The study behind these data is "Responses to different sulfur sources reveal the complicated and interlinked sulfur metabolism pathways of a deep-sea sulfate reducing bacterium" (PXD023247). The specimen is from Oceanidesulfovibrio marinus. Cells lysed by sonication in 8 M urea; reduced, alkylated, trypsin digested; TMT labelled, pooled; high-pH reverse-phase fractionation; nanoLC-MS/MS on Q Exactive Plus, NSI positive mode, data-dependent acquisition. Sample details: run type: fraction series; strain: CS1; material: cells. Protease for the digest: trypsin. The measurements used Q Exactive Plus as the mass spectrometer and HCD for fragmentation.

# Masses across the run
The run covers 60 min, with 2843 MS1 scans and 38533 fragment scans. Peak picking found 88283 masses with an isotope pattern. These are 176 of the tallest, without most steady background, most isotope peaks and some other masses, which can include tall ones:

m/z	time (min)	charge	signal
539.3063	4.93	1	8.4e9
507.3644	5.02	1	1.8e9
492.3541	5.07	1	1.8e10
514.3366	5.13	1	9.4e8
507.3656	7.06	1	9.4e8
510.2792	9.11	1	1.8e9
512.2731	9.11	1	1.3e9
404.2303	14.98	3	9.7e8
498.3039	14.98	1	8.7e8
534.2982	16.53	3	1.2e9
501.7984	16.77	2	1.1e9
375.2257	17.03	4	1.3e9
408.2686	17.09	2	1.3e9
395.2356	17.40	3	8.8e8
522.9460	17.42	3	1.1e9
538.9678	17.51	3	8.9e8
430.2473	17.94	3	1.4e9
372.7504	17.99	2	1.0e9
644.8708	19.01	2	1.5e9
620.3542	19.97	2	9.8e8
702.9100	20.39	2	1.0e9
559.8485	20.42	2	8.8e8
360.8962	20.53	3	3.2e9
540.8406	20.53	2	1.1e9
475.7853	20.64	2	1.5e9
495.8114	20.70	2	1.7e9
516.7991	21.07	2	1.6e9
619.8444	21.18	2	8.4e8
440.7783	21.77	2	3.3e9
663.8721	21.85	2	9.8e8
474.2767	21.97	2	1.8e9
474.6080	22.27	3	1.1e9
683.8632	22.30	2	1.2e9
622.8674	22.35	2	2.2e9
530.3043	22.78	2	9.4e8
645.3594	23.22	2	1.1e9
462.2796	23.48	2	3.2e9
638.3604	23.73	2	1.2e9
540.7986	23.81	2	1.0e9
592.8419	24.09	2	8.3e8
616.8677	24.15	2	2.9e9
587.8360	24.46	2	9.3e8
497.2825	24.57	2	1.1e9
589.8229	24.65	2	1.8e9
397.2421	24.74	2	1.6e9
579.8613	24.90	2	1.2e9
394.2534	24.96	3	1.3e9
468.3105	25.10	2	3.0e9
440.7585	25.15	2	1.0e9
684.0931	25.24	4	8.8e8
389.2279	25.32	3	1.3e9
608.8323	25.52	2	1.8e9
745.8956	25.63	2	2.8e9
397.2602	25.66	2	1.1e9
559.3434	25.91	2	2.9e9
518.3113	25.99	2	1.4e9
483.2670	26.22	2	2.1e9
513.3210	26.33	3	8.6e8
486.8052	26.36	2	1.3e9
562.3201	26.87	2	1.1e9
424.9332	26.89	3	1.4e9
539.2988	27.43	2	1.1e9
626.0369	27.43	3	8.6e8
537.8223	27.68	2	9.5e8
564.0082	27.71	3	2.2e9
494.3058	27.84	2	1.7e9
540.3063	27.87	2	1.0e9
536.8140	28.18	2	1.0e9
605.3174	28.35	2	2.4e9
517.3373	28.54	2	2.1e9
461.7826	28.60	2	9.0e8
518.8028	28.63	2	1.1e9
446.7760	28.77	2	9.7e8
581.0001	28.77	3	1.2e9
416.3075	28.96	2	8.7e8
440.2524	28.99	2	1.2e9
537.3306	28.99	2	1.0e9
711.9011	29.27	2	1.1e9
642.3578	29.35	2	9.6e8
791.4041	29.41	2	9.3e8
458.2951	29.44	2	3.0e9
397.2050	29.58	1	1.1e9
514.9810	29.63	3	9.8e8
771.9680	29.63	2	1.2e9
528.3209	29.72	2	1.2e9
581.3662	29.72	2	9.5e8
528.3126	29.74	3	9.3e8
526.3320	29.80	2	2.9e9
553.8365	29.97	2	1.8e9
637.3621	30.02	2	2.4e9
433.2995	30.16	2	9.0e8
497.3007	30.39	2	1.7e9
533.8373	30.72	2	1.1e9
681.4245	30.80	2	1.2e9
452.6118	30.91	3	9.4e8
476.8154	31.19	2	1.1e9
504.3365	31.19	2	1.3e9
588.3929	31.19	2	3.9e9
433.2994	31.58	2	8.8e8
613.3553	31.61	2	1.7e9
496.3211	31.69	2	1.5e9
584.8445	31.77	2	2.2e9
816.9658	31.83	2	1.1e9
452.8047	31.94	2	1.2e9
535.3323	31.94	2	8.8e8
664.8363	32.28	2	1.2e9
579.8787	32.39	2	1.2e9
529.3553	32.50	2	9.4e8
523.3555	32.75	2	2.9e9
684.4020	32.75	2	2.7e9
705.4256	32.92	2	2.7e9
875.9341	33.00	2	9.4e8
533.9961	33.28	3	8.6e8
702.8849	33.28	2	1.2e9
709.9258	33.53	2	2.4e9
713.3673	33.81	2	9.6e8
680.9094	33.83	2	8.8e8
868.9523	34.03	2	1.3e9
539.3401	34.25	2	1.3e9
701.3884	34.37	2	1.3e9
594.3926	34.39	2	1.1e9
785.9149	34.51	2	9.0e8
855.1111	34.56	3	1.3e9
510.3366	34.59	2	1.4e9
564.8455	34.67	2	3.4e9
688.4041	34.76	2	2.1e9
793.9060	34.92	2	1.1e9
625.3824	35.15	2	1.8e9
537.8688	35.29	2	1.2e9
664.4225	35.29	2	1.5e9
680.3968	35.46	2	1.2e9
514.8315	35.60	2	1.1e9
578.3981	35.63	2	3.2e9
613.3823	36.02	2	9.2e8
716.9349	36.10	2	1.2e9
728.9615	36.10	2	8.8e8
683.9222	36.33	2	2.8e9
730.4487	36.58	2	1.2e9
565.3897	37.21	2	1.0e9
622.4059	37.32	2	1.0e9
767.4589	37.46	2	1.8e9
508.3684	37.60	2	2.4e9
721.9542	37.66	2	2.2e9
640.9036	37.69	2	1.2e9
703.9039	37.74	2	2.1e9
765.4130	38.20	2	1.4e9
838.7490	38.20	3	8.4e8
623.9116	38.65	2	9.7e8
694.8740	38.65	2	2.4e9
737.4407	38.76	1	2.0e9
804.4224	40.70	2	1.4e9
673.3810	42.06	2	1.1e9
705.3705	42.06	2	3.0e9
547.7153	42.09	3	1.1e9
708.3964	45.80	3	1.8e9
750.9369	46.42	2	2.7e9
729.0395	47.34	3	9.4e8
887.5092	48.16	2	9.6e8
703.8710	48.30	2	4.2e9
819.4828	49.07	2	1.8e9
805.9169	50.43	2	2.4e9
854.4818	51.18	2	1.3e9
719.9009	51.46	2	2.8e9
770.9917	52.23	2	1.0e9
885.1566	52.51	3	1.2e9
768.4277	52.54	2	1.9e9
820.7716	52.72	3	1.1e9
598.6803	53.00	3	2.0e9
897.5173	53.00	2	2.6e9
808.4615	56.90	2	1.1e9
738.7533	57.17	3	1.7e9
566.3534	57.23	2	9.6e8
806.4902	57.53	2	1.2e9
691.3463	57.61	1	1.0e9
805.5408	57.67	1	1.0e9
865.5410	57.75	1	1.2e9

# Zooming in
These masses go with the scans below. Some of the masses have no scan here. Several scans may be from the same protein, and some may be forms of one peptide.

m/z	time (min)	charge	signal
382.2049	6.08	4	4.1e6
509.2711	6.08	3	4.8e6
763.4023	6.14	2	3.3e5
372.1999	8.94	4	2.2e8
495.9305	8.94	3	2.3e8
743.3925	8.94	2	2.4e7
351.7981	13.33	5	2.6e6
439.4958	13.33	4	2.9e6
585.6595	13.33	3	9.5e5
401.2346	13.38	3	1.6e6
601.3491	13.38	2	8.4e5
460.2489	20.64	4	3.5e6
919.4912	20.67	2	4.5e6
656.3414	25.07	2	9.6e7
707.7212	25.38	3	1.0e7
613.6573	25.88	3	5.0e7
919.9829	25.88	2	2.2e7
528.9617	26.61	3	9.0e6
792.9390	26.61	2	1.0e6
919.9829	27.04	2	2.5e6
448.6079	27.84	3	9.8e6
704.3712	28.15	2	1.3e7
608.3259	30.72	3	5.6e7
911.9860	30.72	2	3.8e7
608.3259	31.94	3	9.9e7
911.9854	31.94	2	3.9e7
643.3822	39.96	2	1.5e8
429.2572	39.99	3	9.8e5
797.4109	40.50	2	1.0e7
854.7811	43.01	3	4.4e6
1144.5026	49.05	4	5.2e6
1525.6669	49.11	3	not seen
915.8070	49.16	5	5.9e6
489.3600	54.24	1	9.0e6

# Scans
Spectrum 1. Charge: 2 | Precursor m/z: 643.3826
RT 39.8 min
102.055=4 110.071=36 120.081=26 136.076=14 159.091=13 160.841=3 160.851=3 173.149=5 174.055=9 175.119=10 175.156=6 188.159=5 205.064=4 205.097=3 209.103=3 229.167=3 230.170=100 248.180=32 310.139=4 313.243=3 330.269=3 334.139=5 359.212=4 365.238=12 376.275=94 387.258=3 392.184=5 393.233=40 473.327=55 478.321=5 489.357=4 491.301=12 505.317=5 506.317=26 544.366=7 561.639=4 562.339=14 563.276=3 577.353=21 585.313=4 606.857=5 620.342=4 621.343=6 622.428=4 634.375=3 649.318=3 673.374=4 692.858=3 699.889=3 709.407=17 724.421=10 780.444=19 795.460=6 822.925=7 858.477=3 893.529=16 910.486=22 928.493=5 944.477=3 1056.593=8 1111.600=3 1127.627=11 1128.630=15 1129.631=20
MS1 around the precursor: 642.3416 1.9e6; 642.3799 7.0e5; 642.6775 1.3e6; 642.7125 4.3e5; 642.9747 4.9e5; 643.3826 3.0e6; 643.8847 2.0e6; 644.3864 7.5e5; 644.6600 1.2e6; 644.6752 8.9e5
Peptide call: (tmt)-YLAFADK(tmt)
Assignment confidence: high
Fragment matches:
imm(F) 120.081
imm(Y) 136.076
whole tag 230.170
internal-FAD 334.139
a1+ 365.238
y1+ 376.275
b1+ 393.233
a2+ 478.321
y2+ 491.301
b2+ 506.317
y3+ 562.339
b3+ 577.353
p-H2O++ 634.375
y4+ 709.407
b4+ 724.421
y5+ 780.444
b5+ 795.460
y6+ 893.529
b6+ 910.486

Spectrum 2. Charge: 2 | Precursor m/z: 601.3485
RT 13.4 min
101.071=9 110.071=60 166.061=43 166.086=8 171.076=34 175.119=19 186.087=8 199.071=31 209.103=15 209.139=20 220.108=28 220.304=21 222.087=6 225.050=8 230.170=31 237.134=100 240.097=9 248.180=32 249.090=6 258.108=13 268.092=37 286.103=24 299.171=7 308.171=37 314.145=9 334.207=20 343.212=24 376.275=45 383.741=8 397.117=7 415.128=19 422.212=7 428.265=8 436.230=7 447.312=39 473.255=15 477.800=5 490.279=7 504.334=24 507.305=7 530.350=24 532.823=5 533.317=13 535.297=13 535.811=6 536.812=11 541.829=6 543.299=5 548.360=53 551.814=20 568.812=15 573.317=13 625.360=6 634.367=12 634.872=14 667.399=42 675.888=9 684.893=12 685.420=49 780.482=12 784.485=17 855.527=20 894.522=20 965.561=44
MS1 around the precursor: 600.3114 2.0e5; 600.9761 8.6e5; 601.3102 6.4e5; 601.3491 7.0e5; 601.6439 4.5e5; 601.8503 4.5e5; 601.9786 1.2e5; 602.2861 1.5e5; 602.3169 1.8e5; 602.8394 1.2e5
Peptide call: VHANLYQK(tmt)
Assignment confidence: high
Fragment matches:
imm(Q) 101.071
imm(H) 110.071
a2+ 209.139
whole tag 230.170
b2+ 237.134
internal-ANL 299.171
b3+ 308.171
y1+ 376.275
b4+ 422.212
internal-HANL 436.230
y2+ 504.334
a5+ 507.305
b5+ 535.297
y7-NH3++ 543.299
y7++ 551.814
y3+ 667.399
y4+ 780.482
y5+ 894.522
y6+ 965.561

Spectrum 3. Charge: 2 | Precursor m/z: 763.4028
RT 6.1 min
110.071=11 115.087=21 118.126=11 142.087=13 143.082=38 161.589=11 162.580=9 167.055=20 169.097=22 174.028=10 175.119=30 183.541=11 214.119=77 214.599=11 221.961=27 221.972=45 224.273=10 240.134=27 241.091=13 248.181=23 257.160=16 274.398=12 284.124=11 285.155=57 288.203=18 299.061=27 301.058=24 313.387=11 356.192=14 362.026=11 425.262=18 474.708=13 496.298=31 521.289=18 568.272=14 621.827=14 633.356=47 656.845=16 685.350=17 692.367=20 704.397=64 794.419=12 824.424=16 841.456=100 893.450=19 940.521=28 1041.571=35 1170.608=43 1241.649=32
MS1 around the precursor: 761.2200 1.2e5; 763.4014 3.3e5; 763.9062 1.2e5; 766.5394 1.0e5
Peptide call: AAAAAETVHAHAHLR
Assignment confidence: high
Fragment matches:
imm(H) 110.071
a2+ 115.087
b2+ 143.082
y1+ 175.119
b3+ 214.119
a4+ 257.160
b4+ 285.155
y2+ 288.203
b5+ 356.192
y3+ 425.262
y4+ 496.298
y9++ 521.289
b7-H2O+ 568.272
y5+ 633.356
y12++ 656.845
b8+ 685.350
y13++ 692.367
y6+ 704.397
y7-NH3+ 824.424
y7+ 841.456
b10+ 893.450
y8+ 940.521
y9+ 1041.571
y10+ 1170.608
y11+ 1241.649

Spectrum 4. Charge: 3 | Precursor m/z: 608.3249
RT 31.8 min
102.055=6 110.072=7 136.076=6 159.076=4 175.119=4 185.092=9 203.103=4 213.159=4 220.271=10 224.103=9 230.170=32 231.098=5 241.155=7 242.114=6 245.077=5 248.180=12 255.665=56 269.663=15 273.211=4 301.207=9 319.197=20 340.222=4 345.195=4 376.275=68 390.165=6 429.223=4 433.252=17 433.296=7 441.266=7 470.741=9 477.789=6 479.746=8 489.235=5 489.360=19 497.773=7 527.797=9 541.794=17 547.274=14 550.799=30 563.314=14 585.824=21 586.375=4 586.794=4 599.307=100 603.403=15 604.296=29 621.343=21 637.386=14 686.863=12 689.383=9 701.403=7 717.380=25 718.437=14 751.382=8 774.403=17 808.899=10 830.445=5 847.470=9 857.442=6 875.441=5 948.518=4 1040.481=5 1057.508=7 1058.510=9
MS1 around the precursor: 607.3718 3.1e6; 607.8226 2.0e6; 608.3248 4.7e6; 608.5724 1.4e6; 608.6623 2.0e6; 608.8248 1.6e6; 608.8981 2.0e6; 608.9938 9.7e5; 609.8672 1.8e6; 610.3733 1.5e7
Peptide call: (tmt)-AMN(deam)GIGTTEDNLK(tmt)
Assignment confidence: high
Fragment matches:
imm(E) 102.055
whole tag 230.170
a1+ 273.211
b1+ 301.207
y1+ 376.275
y2+ 489.360
b3+ 547.274
y3-NH3+ 586.375
y3+ 603.403
b4+ 604.296
a5+ 689.383
y4-NH3+ 701.403
b5+ 717.380
b6+ 774.403
y5-NH3+ 830.445
y5+ 847.470
b7-H2O+ 857.442
b7+ 875.441
y6+ 948.518

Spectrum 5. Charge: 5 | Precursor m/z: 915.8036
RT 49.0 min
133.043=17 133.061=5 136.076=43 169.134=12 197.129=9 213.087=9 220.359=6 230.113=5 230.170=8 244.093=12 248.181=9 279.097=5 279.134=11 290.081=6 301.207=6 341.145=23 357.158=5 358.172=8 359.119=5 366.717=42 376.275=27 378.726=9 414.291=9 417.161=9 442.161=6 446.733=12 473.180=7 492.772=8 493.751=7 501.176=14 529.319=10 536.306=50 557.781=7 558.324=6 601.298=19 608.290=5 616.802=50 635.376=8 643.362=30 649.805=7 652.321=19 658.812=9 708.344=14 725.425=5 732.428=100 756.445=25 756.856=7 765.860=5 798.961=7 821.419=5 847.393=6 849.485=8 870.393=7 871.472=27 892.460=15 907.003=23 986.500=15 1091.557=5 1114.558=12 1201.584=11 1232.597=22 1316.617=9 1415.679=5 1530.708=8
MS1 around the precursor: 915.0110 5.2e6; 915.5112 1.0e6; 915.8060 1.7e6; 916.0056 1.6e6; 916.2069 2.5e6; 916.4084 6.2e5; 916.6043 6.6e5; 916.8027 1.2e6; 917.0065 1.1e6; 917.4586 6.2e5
Peptide call: (tmt)-ALDNLDDQSDVDYYVC(cam)SIC(cam)GYTC(cam)EGEAPDQC(cam)PVC(cam)K(tmt)
Assignment confidence: high
Fragment matches:
imm(C(cam)) 133.043
imm(Y) 136.076
internal-PV-CO 169.134
internal-PV 197.129
internal-PD 213.087
whole tag 230.170
internal-DQ 244.093
internal-DY 279.097
internal-C(cam)E 290.081
b1+ 301.207
internal-PDQ 341.145
internal-C(cam)PV 357.158
internal-DDQ 359.119
y4++ 366.717
y1+ 376.275
b2+ 414.291
internal-SDVD 417.161
internal-DYY 442.161
y5++ 446.733
internal-PDQC(cam) 501.176
b3+ 529.319
y2+ 536.306
y8-NH3++ 608.290
y8++ 616.802
y3+ 635.376
b4+ 643.362
y9++ 652.321
y4+ 732.428
b5+ 756.445
b6+ 871.472
y5+ 892.460
b7+ 986.500
b8+ 1114.558
b9+ 1201.584
y8+ 1232.597
b10+ 1316.617
b11+ 1415.679
b12+ 1530.708

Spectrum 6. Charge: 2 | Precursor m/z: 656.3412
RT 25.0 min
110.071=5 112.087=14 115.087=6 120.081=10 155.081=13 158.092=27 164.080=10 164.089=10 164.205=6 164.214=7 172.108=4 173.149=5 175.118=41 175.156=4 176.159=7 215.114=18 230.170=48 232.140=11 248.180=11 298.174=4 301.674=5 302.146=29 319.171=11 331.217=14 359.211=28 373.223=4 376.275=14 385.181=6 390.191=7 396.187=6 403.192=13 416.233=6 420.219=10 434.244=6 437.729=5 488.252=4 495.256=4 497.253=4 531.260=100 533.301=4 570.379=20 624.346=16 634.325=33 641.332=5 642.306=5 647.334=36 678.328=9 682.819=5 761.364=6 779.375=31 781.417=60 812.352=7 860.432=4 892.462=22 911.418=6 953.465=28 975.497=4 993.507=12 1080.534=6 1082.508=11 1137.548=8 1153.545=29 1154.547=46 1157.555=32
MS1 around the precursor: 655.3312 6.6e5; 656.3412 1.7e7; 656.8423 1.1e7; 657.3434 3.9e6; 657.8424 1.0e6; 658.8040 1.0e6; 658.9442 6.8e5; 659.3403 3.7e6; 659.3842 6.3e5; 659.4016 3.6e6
Peptide call: (tmt)-EGDFTLTSGR
Assignment confidence: high
Fragment matches:
imm(R-NH3) 112.087
imm(F) 120.081
y1-NH3+ 158.092
y1+ 175.118
y2-NH3+ 215.114
whole tag 230.170
y2+ 232.140
y3-NH3+ 302.146
y3+ 319.171
a1+ 331.217
b1+ 359.211
y4-NH3+ 403.192
b2+ 416.233
y4+ 420.219
b3+ 531.260
y5+ 533.301
p-H2O++ 647.334
b4+ 678.328
b5-H2O+ 761.364
b5+ 779.375
y7+ 781.417
b6+ 892.462
y9+ 953.465
b7-H2O+ 975.497
b7+ 993.507
b8+ 1080.534

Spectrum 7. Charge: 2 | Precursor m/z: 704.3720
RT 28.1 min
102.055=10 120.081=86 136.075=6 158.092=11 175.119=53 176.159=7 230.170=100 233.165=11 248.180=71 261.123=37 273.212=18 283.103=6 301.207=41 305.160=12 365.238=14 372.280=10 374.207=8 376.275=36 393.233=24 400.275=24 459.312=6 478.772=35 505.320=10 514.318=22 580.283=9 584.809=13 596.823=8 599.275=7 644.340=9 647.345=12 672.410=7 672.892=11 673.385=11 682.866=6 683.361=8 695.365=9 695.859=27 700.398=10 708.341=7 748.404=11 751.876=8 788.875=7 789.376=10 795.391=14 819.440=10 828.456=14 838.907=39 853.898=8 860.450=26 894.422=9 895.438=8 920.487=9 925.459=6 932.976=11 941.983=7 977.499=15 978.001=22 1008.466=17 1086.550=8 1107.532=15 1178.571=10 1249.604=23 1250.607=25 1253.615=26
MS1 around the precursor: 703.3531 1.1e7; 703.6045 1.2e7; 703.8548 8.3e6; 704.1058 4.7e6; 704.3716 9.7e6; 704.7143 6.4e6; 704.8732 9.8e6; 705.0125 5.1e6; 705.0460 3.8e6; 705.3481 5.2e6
Peptide call: (tmt)-AVNWQGGGSFR
Assignment confidence: high
Fragment matches:
imm(F) 120.081
y1-NH3+ 158.092
y1+ 175.119
whole tag 230.170
a1+ 273.212
b1+ 301.207
y2-NH3+ 305.160
a2+ 372.280
b2+ 400.275
b3+ 514.318
y6+ 580.283
p-H2O++ 695.365
p-NH3++ 695.859
b4+ 700.398
y7+ 708.341
b5+ 828.456
y8+ 894.422
y9+ 1008.466
b9+ 1086.550
y10+ 1107.532

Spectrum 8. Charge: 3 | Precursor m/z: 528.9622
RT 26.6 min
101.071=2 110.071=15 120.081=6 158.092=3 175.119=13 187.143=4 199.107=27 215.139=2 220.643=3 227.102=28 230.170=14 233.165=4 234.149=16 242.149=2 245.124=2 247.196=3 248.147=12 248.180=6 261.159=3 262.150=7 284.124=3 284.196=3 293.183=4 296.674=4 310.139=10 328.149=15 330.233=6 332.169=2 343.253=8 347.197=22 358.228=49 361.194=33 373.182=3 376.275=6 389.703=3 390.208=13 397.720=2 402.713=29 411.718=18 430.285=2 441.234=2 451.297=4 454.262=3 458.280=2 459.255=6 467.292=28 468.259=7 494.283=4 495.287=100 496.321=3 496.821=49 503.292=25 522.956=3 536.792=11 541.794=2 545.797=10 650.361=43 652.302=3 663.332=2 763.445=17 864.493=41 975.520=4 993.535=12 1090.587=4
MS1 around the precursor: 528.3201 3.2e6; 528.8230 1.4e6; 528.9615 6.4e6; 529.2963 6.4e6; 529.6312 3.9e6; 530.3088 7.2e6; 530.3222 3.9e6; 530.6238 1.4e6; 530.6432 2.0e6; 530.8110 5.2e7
Peptide call: (tmt)-QHPETLFLQSR
Assignment confidence: high
Fragment matches:
imm(Q) 101.071
imm(H) 110.071
imm(F) 120.081
y1-NH3+ 158.092
y1+ 175.119
internal-TL-CO 187.143
internal-PE-CO 199.107
internal-TL 215.139
internal-PE 227.102
whole tag 230.170
internal-LF-CO 233.165
internal-LQ 242.149
y2-NH3+ 245.124
b2++ 248.147
internal-LF 261.159
y2+ 262.150
b3++ 296.674
internal-PET-H2O 310.139
internal-PET 328.149
a1+ 330.233
b1+ 358.228
b4++ 361.194
y3-NH3+ 373.182
y3+ 390.208
b5-H2O++ 402.713
b5++ 411.718
internal-PETL 441.234
b6-H2O++ 459.255
a2+ 467.292
b6++ 468.259
b2+ 495.287
y4+ 503.292
p-H2O+++ 522.956
y9-H2O++ 536.792
b7++ 541.794
y9++ 545.797
y5+ 650.361
y6+ 763.445
y7+ 864.493
y8-H2O+ 975.520
y8+ 993.535
y9+ 1090.587

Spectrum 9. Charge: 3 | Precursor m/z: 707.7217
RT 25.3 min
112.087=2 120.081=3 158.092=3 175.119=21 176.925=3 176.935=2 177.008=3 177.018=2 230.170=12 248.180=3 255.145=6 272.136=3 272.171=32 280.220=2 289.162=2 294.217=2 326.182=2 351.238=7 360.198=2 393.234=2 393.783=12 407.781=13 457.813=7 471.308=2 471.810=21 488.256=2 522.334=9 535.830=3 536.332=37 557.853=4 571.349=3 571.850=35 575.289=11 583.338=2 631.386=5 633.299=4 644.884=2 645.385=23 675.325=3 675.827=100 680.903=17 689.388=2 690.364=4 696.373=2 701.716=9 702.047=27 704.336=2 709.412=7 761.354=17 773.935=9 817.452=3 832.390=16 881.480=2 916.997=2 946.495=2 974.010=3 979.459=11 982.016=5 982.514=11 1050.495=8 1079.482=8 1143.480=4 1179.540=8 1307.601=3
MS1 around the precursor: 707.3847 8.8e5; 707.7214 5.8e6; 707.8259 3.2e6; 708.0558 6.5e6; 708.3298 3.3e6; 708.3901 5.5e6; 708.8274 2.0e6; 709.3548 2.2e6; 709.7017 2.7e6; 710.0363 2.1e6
Peptide call: (tmt)-K(tmt)NLQEAFAGESQANR
Assignment confidence: high
Fragment matches:
imm(R-NH3) 112.087
imm(F) 120.081
y1-NH3+ 158.092
y1+ 175.119
whole tag 230.170
y2-NH3+ 272.136
y2+ 289.162
b1++ 294.217
b2++ 351.238
y3+ 360.198
b3++ 407.781
b4++ 471.810
y4+ 488.256
b5++ 536.332
b6++ 571.850
y5+ 575.289
b7++ 645.385
b8++ 680.903
p-H2O+++ 701.716
p-NH3+++ 702.047
y6+ 704.336
b9++ 709.412
y7+ 761.354
b10++ 773.935
b11++ 817.452
y8+ 832.390
b12++ 881.480
b13++ 916.997
y9+ 979.459
y10+ 1050.495
y11+ 1179.540
y12+ 1307.601

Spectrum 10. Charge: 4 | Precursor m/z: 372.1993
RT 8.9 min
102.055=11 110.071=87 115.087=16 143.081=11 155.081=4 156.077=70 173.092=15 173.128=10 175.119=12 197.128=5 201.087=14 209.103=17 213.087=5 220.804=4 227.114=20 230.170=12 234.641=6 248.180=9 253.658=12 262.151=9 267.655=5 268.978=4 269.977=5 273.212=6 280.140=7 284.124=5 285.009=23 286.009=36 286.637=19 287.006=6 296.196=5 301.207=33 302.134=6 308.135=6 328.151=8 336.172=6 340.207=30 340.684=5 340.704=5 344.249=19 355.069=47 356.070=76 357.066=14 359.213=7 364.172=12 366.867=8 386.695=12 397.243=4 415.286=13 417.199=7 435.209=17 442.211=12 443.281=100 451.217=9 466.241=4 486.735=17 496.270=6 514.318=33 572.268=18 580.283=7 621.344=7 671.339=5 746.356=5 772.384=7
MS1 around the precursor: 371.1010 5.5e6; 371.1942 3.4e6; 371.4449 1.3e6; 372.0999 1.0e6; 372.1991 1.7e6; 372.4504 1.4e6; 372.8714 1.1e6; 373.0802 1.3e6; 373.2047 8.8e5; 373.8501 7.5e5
Peptide call: (tmt)-AAAAAETVHAHAH
Assignment confidence: high
Fragment matches:
imm(E) 102.055
imm(H) 110.071
internal-AA-CO 115.087
internal-AA 143.081
y1+ 156.077
internal-AE-CO 173.092
internal-AE 201.087
y2-H2O+ 209.103
y2+ 227.114
whole tag 230.170
a1+ 273.212
internal-AHA 280.140
internal-AET-H2O 284.124
y5++ 286.637
b1+ 301.207
internal-AET 302.134
y6++ 336.172
a2+ 344.249
y3+ 364.172
y7++ 386.695
a3+ 415.286
y4-H2O+ 417.199
y4+ 435.209
y8-H2O++ 442.211
b3+ 443.281
y8++ 451.217
y9++ 486.735
b4+ 514.318
y5+ 572.268
y6+ 671.339
y7+ 772.384

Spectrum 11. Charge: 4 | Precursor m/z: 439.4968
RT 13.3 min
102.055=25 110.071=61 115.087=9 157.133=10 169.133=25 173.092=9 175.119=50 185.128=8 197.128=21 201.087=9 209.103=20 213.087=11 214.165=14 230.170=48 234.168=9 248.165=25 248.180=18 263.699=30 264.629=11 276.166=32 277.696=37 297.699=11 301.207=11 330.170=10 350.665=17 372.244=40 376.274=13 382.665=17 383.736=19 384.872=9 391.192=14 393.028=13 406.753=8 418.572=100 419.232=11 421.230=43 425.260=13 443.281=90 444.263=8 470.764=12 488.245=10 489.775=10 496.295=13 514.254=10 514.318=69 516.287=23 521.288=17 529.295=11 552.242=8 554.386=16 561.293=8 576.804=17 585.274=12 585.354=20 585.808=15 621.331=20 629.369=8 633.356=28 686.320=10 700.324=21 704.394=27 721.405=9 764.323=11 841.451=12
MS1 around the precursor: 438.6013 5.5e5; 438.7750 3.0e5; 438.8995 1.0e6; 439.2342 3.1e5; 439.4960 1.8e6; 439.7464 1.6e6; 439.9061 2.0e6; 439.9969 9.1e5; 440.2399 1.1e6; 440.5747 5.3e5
Against scan 3, the neutral mass is about 229.17 Da heavier. The peaks in common include scan 3's y1+, y3+, y4+, y5+, y6+, y7+ and y9++. Shifted by that mass: that scan's b2+ to 372.244, b3+ to 443.281, b4+ to 514.318, b5+ to 585.354.
Peptide call: (tmt)-AAAAAETVHAHAHLR
Assignment confidence: high
Fragment matches:
imm(E) 102.055
imm(H) 110.071
internal-AE-CO 173.092
y1+ 175.119
internal-AE 201.087
internal-HA 209.103
whole tag 230.170
b1+ 301.207
b2+ 372.244
y7++ 421.230
y3+ 425.260
b3+ 443.281
y8++ 470.764
y4+ 496.295
b4+ 514.318
y9++ 521.288
y10-H2O++ 576.804
b5+ 585.354
y10++ 585.808
y11++ 621.331
y5+ 633.356
y6+ 704.394
y7+ 841.451

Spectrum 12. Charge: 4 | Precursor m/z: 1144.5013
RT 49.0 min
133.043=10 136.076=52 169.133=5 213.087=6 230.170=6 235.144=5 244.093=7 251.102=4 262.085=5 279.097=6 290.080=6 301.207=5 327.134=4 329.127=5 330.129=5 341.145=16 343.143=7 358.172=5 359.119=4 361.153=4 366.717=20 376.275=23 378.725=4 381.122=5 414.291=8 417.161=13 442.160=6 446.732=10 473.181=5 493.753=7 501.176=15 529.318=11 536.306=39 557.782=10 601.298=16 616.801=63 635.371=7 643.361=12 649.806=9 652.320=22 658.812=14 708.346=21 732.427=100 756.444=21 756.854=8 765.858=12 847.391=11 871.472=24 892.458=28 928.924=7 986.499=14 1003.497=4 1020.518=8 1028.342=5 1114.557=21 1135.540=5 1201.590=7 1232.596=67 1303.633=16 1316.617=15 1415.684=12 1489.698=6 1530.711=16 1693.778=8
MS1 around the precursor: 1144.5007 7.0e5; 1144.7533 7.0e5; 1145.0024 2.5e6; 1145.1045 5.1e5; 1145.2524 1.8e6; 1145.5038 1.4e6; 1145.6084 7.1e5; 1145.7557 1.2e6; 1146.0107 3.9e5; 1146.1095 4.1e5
Same neutral mass as scan 5, at another charge and at about the same time. Recurring here: scan 5's y3+, y4+, y4++, y5+, y5++, y8+, y8++ and y9++.
Peptide call: (tmt)-ALDNLDDQSDVDYYVC(cam)SIC(cam)GYTC(cam)EGEAPDQC(cam)PVC(cam)K(tmt)
Assignment confidence: high
Fragment matches:
imm(C(cam)) 133.043
imm(Y) 136.076
internal-PD 213.087
whole tag 230.170
internal-DQ 244.093
internal-DY-CO 251.102
internal-TC(cam) 262.085
internal-DY 279.097
internal-C(cam)E 290.080
b1+ 301.207
internal-YY 327.134
internal-DVD 330.129
internal-PDQ 341.145
internal-C(cam)SI-H2O 343.143
internal-DDQ 359.119
internal-C(cam)SI 361.153
y4++ 366.717
y1+ 376.275
internal-C(cam)GY 381.122
b2+ 414.291
internal-SDVD 417.161
internal-DYY 442.160
y5++ 446.732
internal-PDQC(cam) 501.176
b3+ 529.318
y2+ 536.306
y8++ 616.801
y3+ 635.371
b4+ 643.361
y9++ 652.320
y4+ 732.427
b5+ 756.444
b6+ 871.472
y5+ 892.458
b7+ 986.499
y6-NH3+ 1003.497
y6+ 1020.518
b8+ 1114.557
y7+ 1135.540
b9+ 1201.590
y8+ 1232.596
y9+ 1303.633
b10+ 1316.617
b11+ 1415.684
y11+ 1489.698
b12+ 1530.711
b13+ 1693.778

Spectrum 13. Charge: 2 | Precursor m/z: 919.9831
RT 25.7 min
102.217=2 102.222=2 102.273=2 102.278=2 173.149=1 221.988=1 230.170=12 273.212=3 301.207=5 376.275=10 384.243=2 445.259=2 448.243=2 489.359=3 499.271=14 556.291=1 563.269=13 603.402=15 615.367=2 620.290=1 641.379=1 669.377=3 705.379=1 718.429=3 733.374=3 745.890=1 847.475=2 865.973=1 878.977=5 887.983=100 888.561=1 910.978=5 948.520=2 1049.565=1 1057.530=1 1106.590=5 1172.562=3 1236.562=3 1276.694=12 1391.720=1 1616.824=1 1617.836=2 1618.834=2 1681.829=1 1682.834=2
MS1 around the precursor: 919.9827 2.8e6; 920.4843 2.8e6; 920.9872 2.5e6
Against scan 4, the neutral mass is about 16.00 Da heavier. Shared peaks include scan 4's b1+, y1+, y2+, y3+, y5+ and y6+. Moved by the same mass: scan 4's b3+ to 563.269, b4+ to 620.290, b5+ to 733.374.
Peptide call: (tmt)-AM(ox)N(deam)GIGTTEDNLK(tmt)
Assignment confidence: high
Fragment matches:
whole tag 230.170
a1+ 273.212
b1+ 301.207
y1+ 376.275
b2-CH4SO+ 384.243
b2+ 448.243
y2+ 489.359
b3-CH4SO+ 499.271
b4-CH4SO+ 556.291
b3+ 563.269
y3+ 603.402
b4+ 620.290
b5-CH4SO+ 669.377
a5+ 705.379
y4+ 718.429
b5+ 733.374
y5+ 847.475
p-CH4SO++ 887.983
p-H2O++ 910.978
y6+ 948.520
y7+ 1049.565
b9-CH4SO+ 1057.530
y8+ 1106.590
b10-CH4SO+ 1172.562
b10+ 1236.562
y10+ 1276.694
y11+ 1391.720

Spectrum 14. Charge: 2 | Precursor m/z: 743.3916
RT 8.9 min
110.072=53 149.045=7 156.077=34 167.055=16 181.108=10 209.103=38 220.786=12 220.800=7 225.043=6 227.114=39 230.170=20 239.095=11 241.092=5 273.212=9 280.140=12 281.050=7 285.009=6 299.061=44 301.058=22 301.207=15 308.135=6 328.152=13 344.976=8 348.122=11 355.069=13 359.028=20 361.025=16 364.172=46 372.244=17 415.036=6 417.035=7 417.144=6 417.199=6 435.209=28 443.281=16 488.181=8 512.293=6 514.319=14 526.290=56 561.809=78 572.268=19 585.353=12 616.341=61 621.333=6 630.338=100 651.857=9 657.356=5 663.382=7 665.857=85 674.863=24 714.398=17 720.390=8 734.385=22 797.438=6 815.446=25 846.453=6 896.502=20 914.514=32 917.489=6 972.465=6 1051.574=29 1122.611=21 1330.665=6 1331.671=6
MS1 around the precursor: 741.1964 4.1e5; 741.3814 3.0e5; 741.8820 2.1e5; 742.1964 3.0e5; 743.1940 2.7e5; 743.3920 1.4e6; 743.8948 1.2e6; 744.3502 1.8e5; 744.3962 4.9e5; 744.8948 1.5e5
The same neutral mass as scan 10, at another charge and at about the same time. Shared peaks include that scan's b1+, b3+, b4+, y1+, y2+, y3+, y4+ and y5+.
Peptide call: (tmt)-AAAAAETVHAHAH
Assignment confidence: high
Fragment matches:
imm(H) 110.072
y1+ 156.077
y2-H2O+ 209.103
y2+ 227.114
whole tag 230.170
a1+ 273.212
internal-AHA 280.140
b1+ 301.207
y3+ 364.172
b2+ 372.244
y4-H2O+ 417.199
y4+ 435.209
b3+ 443.281
b4+ 514.319
b9++ 526.290
b10++ 561.809
y5+ 572.268
b5+ 585.353
b11-H2O++ 621.333
b11++ 630.338
b12++ 665.857
b6+ 714.398
p-H2O++ 734.385
b7-H2O+ 797.438
b7+ 815.446
b8-H2O+ 896.502
b8+ 914.514
y9+ 972.465
b9+ 1051.574
b10+ 1122.611

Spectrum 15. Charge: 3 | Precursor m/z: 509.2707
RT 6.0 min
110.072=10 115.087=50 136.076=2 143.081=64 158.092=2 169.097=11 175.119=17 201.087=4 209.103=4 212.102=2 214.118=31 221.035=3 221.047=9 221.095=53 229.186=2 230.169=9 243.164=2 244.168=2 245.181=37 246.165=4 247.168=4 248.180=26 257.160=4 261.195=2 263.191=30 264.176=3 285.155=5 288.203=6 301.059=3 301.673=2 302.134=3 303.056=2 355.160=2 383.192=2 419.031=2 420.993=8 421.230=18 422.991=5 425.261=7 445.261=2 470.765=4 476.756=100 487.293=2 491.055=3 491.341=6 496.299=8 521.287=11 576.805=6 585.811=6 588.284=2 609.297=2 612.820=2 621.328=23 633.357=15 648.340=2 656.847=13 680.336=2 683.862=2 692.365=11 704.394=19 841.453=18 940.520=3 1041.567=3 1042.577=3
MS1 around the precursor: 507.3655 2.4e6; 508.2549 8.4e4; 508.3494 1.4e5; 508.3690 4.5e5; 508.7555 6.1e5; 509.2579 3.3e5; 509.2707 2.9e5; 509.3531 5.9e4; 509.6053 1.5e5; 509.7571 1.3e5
The same neutral mass as scan 3, in a different charge state and at about the same time. Shared peaks include scan 3's y5+, y6+, y7+, y8+, y9+, y9++, y12++ and y13++.
Peptide call: AAAAAETVHAHAHLR
Assignment confidence: high
Fragment matches:
imm(H) 110.072
a2+ 115.087
b2+ 143.081
y1-NH3+ 158.092
y1+ 175.119
internal-AE 201.087
internal-HA 209.103
b3+ 214.118
a4+ 257.160
b4+ 285.155
y2+ 288.203
internal-AET 302.134
y7++ 421.230
y3+ 425.261
y8++ 470.765
y4+ 496.299
y9++ 521.287
y10-H2O++ 576.805
y10++ 585.811
y11-NH3++ 612.820
y11++ 621.328
y5+ 633.357
y12++ 656.847
y13++ 692.365
y6+ 704.394
y7+ 841.453
y8+ 940.520
y9+ 1041.567
y9+ iso1 1042.577

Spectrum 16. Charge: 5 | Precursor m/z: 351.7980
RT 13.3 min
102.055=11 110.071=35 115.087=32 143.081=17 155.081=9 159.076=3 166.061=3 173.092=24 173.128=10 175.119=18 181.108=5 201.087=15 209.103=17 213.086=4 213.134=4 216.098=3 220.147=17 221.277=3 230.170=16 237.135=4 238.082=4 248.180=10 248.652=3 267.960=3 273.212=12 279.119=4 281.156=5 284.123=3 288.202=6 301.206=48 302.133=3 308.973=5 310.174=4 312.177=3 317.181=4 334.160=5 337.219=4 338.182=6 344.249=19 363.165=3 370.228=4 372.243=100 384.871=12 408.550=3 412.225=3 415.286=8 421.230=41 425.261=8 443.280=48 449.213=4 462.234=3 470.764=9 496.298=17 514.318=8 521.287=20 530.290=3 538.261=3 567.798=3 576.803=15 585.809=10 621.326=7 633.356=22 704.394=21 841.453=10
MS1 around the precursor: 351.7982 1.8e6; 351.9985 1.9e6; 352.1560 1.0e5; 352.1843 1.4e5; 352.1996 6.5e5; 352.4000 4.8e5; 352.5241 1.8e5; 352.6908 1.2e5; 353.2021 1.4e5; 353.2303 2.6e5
Same neutral mass as scan 11, in a different charge state and at about the same time. The peaks in common include that scan's y5+, y6+, y7+, y7++, y8++, y9++, y10++ and y11++.
Peptide call: (tmt)-AAAAAETVHAHAHLR
Assignment confidence: high
Fragment matches:
imm(E) 102.055
imm(H) 110.071
internal-AA-CO 115.087
internal-AA 143.081
internal-AE-CO 173.092
y1+ 175.119
internal-HA-CO 181.108
internal-AE 201.087
internal-HA 209.103
y3++ 213.134
whole tag 230.170
internal-VH 237.135
y4++ 248.652
a1+ 273.212
y7+++ 281.156
internal-AET-H2O 284.123
y2+ 288.202
b1+ 301.206
internal-AET 302.133
y5++ 317.181
internal-TVH 338.182
a2+ 344.249
b2+ 372.243
a3+ 415.286
y7++ 421.230
y3+ 425.261
b3+ 443.280
y8++ 470.764
y4+ 496.298
b4+ 514.318
y9++ 521.287
y10-H2O++ 576.803
y10++ 585.809
y11++ 621.326
y5+ 633.356
y6+ 704.394
y7+ 841.453

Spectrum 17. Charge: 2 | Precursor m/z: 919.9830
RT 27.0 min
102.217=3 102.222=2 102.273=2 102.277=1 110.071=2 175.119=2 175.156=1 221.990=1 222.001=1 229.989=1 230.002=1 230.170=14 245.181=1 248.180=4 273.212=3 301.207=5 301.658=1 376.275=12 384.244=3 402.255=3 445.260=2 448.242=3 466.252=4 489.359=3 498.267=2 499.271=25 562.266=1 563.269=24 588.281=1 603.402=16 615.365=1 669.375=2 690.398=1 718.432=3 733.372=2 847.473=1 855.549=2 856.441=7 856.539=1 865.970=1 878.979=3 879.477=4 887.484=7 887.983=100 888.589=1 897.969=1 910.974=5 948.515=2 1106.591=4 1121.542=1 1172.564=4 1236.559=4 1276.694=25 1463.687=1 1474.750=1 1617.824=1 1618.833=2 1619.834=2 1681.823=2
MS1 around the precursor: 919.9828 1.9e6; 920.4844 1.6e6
The same precursor as scan 13. Shared peaks include that scan's y1+, y2+, y3+, y4+, y5+, y6+, y8+ and y10+.
Peptide call: (tmt)-AM(ox)N(deam)GIGTTEDNLK(tmt)
Assignment confidence: high
Fragment matches:
whole tag 230.170
a1+ 273.212
b1+ 301.207
y1+ 376.275
b2-CH4SO+ 384.244
b2+ 448.242
y6-NH3++ 466.252
y2+ 489.359
b3-CH4SO+ 499.271
b3+ 563.269
y3+ 603.402
b5-CH4SO+ 669.375
y4+ 718.432
b5+ 733.372
y5+ 847.473
p-CH4SO++ 887.983
p-H2O++ 910.974
y6+ 948.515
y8+ 1106.591
b9+ 1121.542
b10-CH4SO+ 1172.564
b10+ 1236.559
y10+ 1276.694
b12+ 1463.687
y12-CH4SO+ 1474.750

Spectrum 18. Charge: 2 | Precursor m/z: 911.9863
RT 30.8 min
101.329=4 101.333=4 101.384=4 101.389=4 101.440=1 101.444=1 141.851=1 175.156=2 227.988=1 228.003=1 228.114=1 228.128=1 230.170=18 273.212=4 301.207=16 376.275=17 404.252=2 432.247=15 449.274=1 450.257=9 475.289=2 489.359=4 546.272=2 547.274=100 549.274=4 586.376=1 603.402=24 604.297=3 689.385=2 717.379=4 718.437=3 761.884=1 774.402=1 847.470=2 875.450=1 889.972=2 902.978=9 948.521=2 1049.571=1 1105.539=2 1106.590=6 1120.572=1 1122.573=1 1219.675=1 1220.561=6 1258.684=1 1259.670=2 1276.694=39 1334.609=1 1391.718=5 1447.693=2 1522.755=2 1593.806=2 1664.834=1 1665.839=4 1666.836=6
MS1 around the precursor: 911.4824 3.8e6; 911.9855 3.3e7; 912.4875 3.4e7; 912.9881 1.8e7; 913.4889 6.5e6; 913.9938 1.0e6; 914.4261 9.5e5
Same neutral mass as scan 4, in a different charge state. The peaks in common include that scan's b5+, b6+, b7+, y1+, y2+, y3+, y5+ and y6+.
Peptide call: (tmt)-AMN(deam)GIGTTEDNLK(tmt)
Assignment confidence: high
Fragment matches:
whole tag 230.170
a1+ 273.212
b1+ 301.207
y1+ 376.275
a2+ 404.252
b2+ 432.247
y2+ 489.359
b3+ 547.274
y3-NH3+ 586.376
y3+ 603.402
b4+ 604.297
a5+ 689.385
b5+ 717.379
y12++ 761.884
b6+ 774.402
y5+ 847.470
b7+ 875.450
p-H2O++ 902.978
y6+ 948.521
y7+ 1049.571
b9+ 1105.539
y8+ 1106.590
y9+ 1219.675
b10+ 1220.561
y10-H2O+ 1258.684
y10-NH3+ 1259.670
y10+ 1276.694
b11+ 1334.609
y11+ 1391.718
b12+ 1447.693
y12+ 1522.755

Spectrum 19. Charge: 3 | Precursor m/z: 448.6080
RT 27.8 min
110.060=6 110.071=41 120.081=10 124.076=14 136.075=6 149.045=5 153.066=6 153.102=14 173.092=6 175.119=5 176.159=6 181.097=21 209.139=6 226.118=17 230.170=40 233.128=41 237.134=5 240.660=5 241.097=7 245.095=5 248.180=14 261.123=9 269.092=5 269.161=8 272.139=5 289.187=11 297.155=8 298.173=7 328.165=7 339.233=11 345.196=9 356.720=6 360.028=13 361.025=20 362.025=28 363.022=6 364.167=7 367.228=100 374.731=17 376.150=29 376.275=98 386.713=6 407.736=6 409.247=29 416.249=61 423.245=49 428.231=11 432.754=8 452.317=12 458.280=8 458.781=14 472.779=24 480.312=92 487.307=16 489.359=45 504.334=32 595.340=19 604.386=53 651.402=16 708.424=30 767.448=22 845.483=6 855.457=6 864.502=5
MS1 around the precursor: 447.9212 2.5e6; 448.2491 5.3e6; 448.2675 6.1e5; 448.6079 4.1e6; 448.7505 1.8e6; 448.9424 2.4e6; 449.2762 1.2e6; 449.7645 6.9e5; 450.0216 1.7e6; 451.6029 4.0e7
Peptide call: (tmt)-HIPYDIK(tmt)
Assignment confidence: high
Fragment matches:
imm(H) 110.071
imm(Y) 136.075
whole tag 230.170
internal-PY-CO 233.128
b2++ 240.660
internal-PY 261.123
b3++ 289.187
a1+ 339.233
b1+ 367.228
internal-PYD 376.150
y1+ 376.275
b5++ 428.231
y5++ 432.754
a2+ 452.317
b2+ 480.312
y2+ 489.359
y3+ 604.386
y4+ 767.448
b5+ 855.457
y5+ 864.502

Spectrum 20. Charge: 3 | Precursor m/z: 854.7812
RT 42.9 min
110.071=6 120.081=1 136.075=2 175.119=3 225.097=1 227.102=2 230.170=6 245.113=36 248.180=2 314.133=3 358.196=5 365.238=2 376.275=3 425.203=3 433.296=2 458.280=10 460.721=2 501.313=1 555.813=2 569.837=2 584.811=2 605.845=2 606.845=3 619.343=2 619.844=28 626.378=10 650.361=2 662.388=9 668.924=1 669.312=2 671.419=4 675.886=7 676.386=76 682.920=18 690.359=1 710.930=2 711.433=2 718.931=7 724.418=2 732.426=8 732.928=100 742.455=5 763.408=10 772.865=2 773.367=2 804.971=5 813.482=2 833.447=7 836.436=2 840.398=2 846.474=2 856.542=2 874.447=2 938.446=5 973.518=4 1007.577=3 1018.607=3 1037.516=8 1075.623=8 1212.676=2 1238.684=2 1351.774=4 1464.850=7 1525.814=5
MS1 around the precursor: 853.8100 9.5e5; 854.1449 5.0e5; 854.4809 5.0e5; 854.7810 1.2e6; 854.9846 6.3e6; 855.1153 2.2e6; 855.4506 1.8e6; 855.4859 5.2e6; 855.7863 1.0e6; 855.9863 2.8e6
Peptide call: (tmt)-YM(ox)EPTAVPESHGYLAGIVNLR
Assignment confidence: high
Fragment matches:
imm(H) 110.071
imm(Y) 136.075
y1+ 175.119
whole tag 230.170
a1+ 365.238
y4+ 501.313
y11++ 606.845
y12++ 650.361
b3+ 669.312
y6+ 671.419
y7+ 742.455
y14++ 763.408
b12++ 772.865
b12++ iso1 773.367
p-CH4SO+++ 833.447
b6-CH4SO+ 874.447
b6+ 938.446
b7-CH4SO+ 973.518
y9+ 1018.607
b7+ 1037.516
y10+ 1075.623
y11+ 1212.676
y14+ 1525.814

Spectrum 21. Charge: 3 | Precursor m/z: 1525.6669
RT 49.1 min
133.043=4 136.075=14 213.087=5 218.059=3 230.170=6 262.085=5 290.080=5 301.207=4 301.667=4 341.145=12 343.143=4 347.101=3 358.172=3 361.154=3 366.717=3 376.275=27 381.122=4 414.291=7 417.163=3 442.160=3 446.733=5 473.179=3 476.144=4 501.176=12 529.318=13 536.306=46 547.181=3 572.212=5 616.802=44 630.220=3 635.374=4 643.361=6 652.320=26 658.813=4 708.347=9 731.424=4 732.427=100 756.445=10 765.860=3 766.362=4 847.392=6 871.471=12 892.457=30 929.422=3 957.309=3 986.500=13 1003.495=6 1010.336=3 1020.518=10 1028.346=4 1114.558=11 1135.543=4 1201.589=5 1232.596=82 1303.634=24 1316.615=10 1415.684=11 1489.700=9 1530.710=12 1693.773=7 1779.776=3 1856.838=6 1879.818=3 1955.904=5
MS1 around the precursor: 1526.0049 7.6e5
Same neutral mass as scan 5, in a different charge state and at about the same time. Recurring here: scan 5's y3+, y4+, y4++, y5+, y5++, y8+, y8++ and y9++.
Peptide call: (tmt)-ALDNLDDQSDVDYYVC(cam)SIC(cam)GYTC(cam)EGEAPDQC(cam)PVC(cam)K(tmt)
Assignment confidence: high
Fragment matches:
imm(C(cam)) 133.043
imm(Y) 136.075
internal-PD 213.087
internal-C(cam)G 218.059
whole tag 230.170
internal-TC(cam) 262.085
internal-C(cam)E 290.080
b1+ 301.207
internal-PDQ 341.145
internal-C(cam)SI-H2O 343.143
internal-C(cam)EG 347.101
internal-C(cam)SI 361.154
y4++ 366.717
y1+ 376.275
internal-C(cam)GY 381.122
b2+ 414.291
internal-SDVD 417.163
internal-DYY 442.160
y5++ 446.733
internal-C(cam)EGE 476.144
internal-PDQC(cam) 501.176
b3+ 529.318
y2+ 536.306
y8++ 616.802
y3+ 635.374
b4+ 643.361
y9++ 652.320
y4+ 732.427
b5+ 756.445
b6+ 871.471
y5+ 892.457
b7+ 986.500
y6-NH3+ 1003.495
y6+ 1020.518
b8+ 1114.558
y7+ 1135.543
b9+ 1201.589
y8+ 1232.596
y9+ 1303.634
b10+ 1316.615
b11+ 1415.684
y11+ 1489.700
b12+ 1530.710
b13+ 1693.773
b14+ 1856.838
y14+ 1879.818
b15+ 1955.904

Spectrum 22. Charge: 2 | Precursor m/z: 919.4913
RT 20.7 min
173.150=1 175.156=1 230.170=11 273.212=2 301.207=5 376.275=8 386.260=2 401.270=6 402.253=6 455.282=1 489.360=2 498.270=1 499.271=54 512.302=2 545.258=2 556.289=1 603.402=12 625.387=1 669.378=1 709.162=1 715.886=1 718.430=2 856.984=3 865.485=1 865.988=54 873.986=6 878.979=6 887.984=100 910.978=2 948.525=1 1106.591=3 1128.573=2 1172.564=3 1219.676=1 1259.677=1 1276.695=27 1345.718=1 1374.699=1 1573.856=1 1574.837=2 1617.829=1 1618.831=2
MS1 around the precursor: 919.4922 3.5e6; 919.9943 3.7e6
Relative to scan 17, this peptide measures about 0.98 Da lighter. Shared peaks include that scan's b1+, y1+, y2+, y3+, y4+, y6+, y8+ and y10+.
Peptide call: (tmt)-AM(ox)NGIGTTEDNLK(tmt)
Assignment confidence: high
Fragment matches:
whole tag 230.170
a1+ 273.212
b1+ 301.207
y1+ 376.275
y2+ 489.360
b3-NH3+ 545.258
y3+ 603.402
y4+ 718.430
p-NH3++ 910.978
y6+ 948.525
y8+ 1106.591
y9+ 1219.676
y10-NH3+ 1259.677
y10+ 1276.695

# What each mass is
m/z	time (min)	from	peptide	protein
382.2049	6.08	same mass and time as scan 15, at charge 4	AAAAAETVHAHAHLR	Rubrerythrin family protein (A0A6P1ZDZ5)
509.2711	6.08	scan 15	AAAAAETVHAHAHLR	Rubrerythrin family protein (A0A6P1ZDZ5)
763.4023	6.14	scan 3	AAAAAETVHAHAHLR	Rubrerythrin family protein (A0A6P1ZDZ5)
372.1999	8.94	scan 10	(tmt)-AAAAAETVHAHAH	Rubrerythrin family protein (A0A6P1ZDZ5)
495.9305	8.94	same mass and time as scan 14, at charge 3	(tmt)-AAAAAETVHAHAH	Rubrerythrin family protein (A0A6P1ZDZ5)
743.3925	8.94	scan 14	(tmt)-AAAAAETVHAHAH	Rubrerythrin family protein (A0A6P1ZDZ5)
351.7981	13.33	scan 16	(tmt)-AAAAAETVHAHAHLR	Rubrerythrin family protein (A0A6P1ZDZ5)
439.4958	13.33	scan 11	(tmt)-AAAAAETVHAHAHLR	Rubrerythrin family protein (A0A6P1ZDZ5)
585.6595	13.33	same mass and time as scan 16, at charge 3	(tmt)-AAAAAETVHAHAHLR	Rubrerythrin family protein (A0A6P1ZDZ5)
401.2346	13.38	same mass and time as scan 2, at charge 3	VHANLYQK(tmt)	Rubrerythrin family protein (A0A6P1ZDZ5)
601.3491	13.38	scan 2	VHANLYQK(tmt)	Rubrerythrin family protein (A0A6P1ZDZ5)
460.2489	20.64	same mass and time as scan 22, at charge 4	(tmt)-AM(ox)NGIGTTEDNLK(tmt)	Rubrerythrin family protein (A0A6P1ZDZ5)
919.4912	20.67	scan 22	(tmt)-AM(ox)NGIGTTEDNLK(tmt)	Rubrerythrin family protein (A0A6P1ZDZ5)
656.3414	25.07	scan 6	(tmt)-EGDFTLTSGR	pyrE
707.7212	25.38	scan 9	(tmt)-K(tmt)NLQEAFAGESQANR	Rubrerythrin family protein (A0A6P1ZDZ5)
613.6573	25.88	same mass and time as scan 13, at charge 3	(tmt)-AM(ox)N(deam)GIGTTEDNLK(tmt)	Rubrerythrin family protein (A0A6P1ZDZ5)
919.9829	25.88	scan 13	(tmt)-AM(ox)N(deam)GIGTTEDNLK(tmt)	Rubrerythrin family protein (A0A6P1ZDZ5)
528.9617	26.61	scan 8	(tmt)-QHPETLFLQSR	Site-specific DNA-methyltransferase (A0ABX6NIG6)
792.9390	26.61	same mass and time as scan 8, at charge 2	(tmt)-QHPETLFLQSR	Site-specific DNA-methyltransferase (A0ABX6NIG6)
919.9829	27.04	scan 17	(tmt)-AM(ox)N(deam)GIGTTEDNLK(tmt)	Rubrerythrin family protein (A0A6P1ZDZ5)
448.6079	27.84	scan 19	(tmt)-HIPYDIK(tmt)	Site-specific DNA-methyltransferase (A0ABX6NIG6)
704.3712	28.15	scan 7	(tmt)-AVNWQGGGSFR	Site-specific DNA-methyltransferase (A0ABX6NIG6)
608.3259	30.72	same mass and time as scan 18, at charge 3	(tmt)-AMN(deam)GIGTTEDNLK(tmt)	Rubrerythrin family protein (A0A6P1ZDZ5)
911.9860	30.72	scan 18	(tmt)-AMN(deam)GIGTTEDNLK(tmt)	Rubrerythrin family protein (A0A6P1ZDZ5)
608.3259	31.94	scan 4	(tmt)-AMN(deam)GIGTTEDNLK(tmt)	Rubrerythrin family protein (A0A6P1ZDZ5)
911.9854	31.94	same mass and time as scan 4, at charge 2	(tmt)-AMN(deam)GIGTTEDNLK(tmt)	Rubrerythrin family protein (A0A6P1ZDZ5)
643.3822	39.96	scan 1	(tmt)-YLAFADK(tmt)	Rubrerythrin family protein (A0A6P1ZDZ5)
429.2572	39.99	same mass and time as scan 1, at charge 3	(tmt)-YLAFADK(tmt)	Rubrerythrin family protein (A0A6P1ZDZ5)
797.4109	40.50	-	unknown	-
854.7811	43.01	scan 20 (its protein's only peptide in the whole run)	(tmt)-YM(ox)EPTAVPESHGYLAGIVNLR	CheW-like domain-containing protein (A0A6P1ZEH9) (rests on one peptide)
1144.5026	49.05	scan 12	(tmt)-ALDNLDDQSDVDYYVC(cam)SIC(cam)GYTC(cam)EGEAPDQC(cam)PVC(cam)K(tmt)	Rubrerythrin family protein (A0A6P1ZDZ5)
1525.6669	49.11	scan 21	(tmt)-ALDNLDDQSDVDYYVC(cam)SIC(cam)GYTC(cam)EGEAPDQC(cam)PVC(cam)K(tmt)	Rubrerythrin family protein (A0A6P1ZDZ5)
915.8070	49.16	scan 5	(tmt)-ALDNLDDQSDVDYYVC(cam)SIC(cam)GYTC(cam)EGEAPDQC(cam)PVC(cam)K(tmt)	Rubrerythrin family protein (A0A6P1ZDZ5)
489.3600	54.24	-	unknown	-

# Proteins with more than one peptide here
- Scans 1, 2, 3, 4, 5, 9, 10, 11, 12, 13, 14, 15, 16, 17, 18, 21 and 22: 7 peptides of Rubrerythrin family protein (DQK91_17010, A0A6P1ZDZ5). These scans cover residues 6-20, 22-28, 43-70 and 112-154 of its 164 residues.
- Scans 7, 8 and 19: 3 peptides of Site-specific DNA-methyltransferase (E8L03_10895, A0ABX6NIG6). These scans cover residues 268-278, 408-418 and 529-535 of its 537 residues.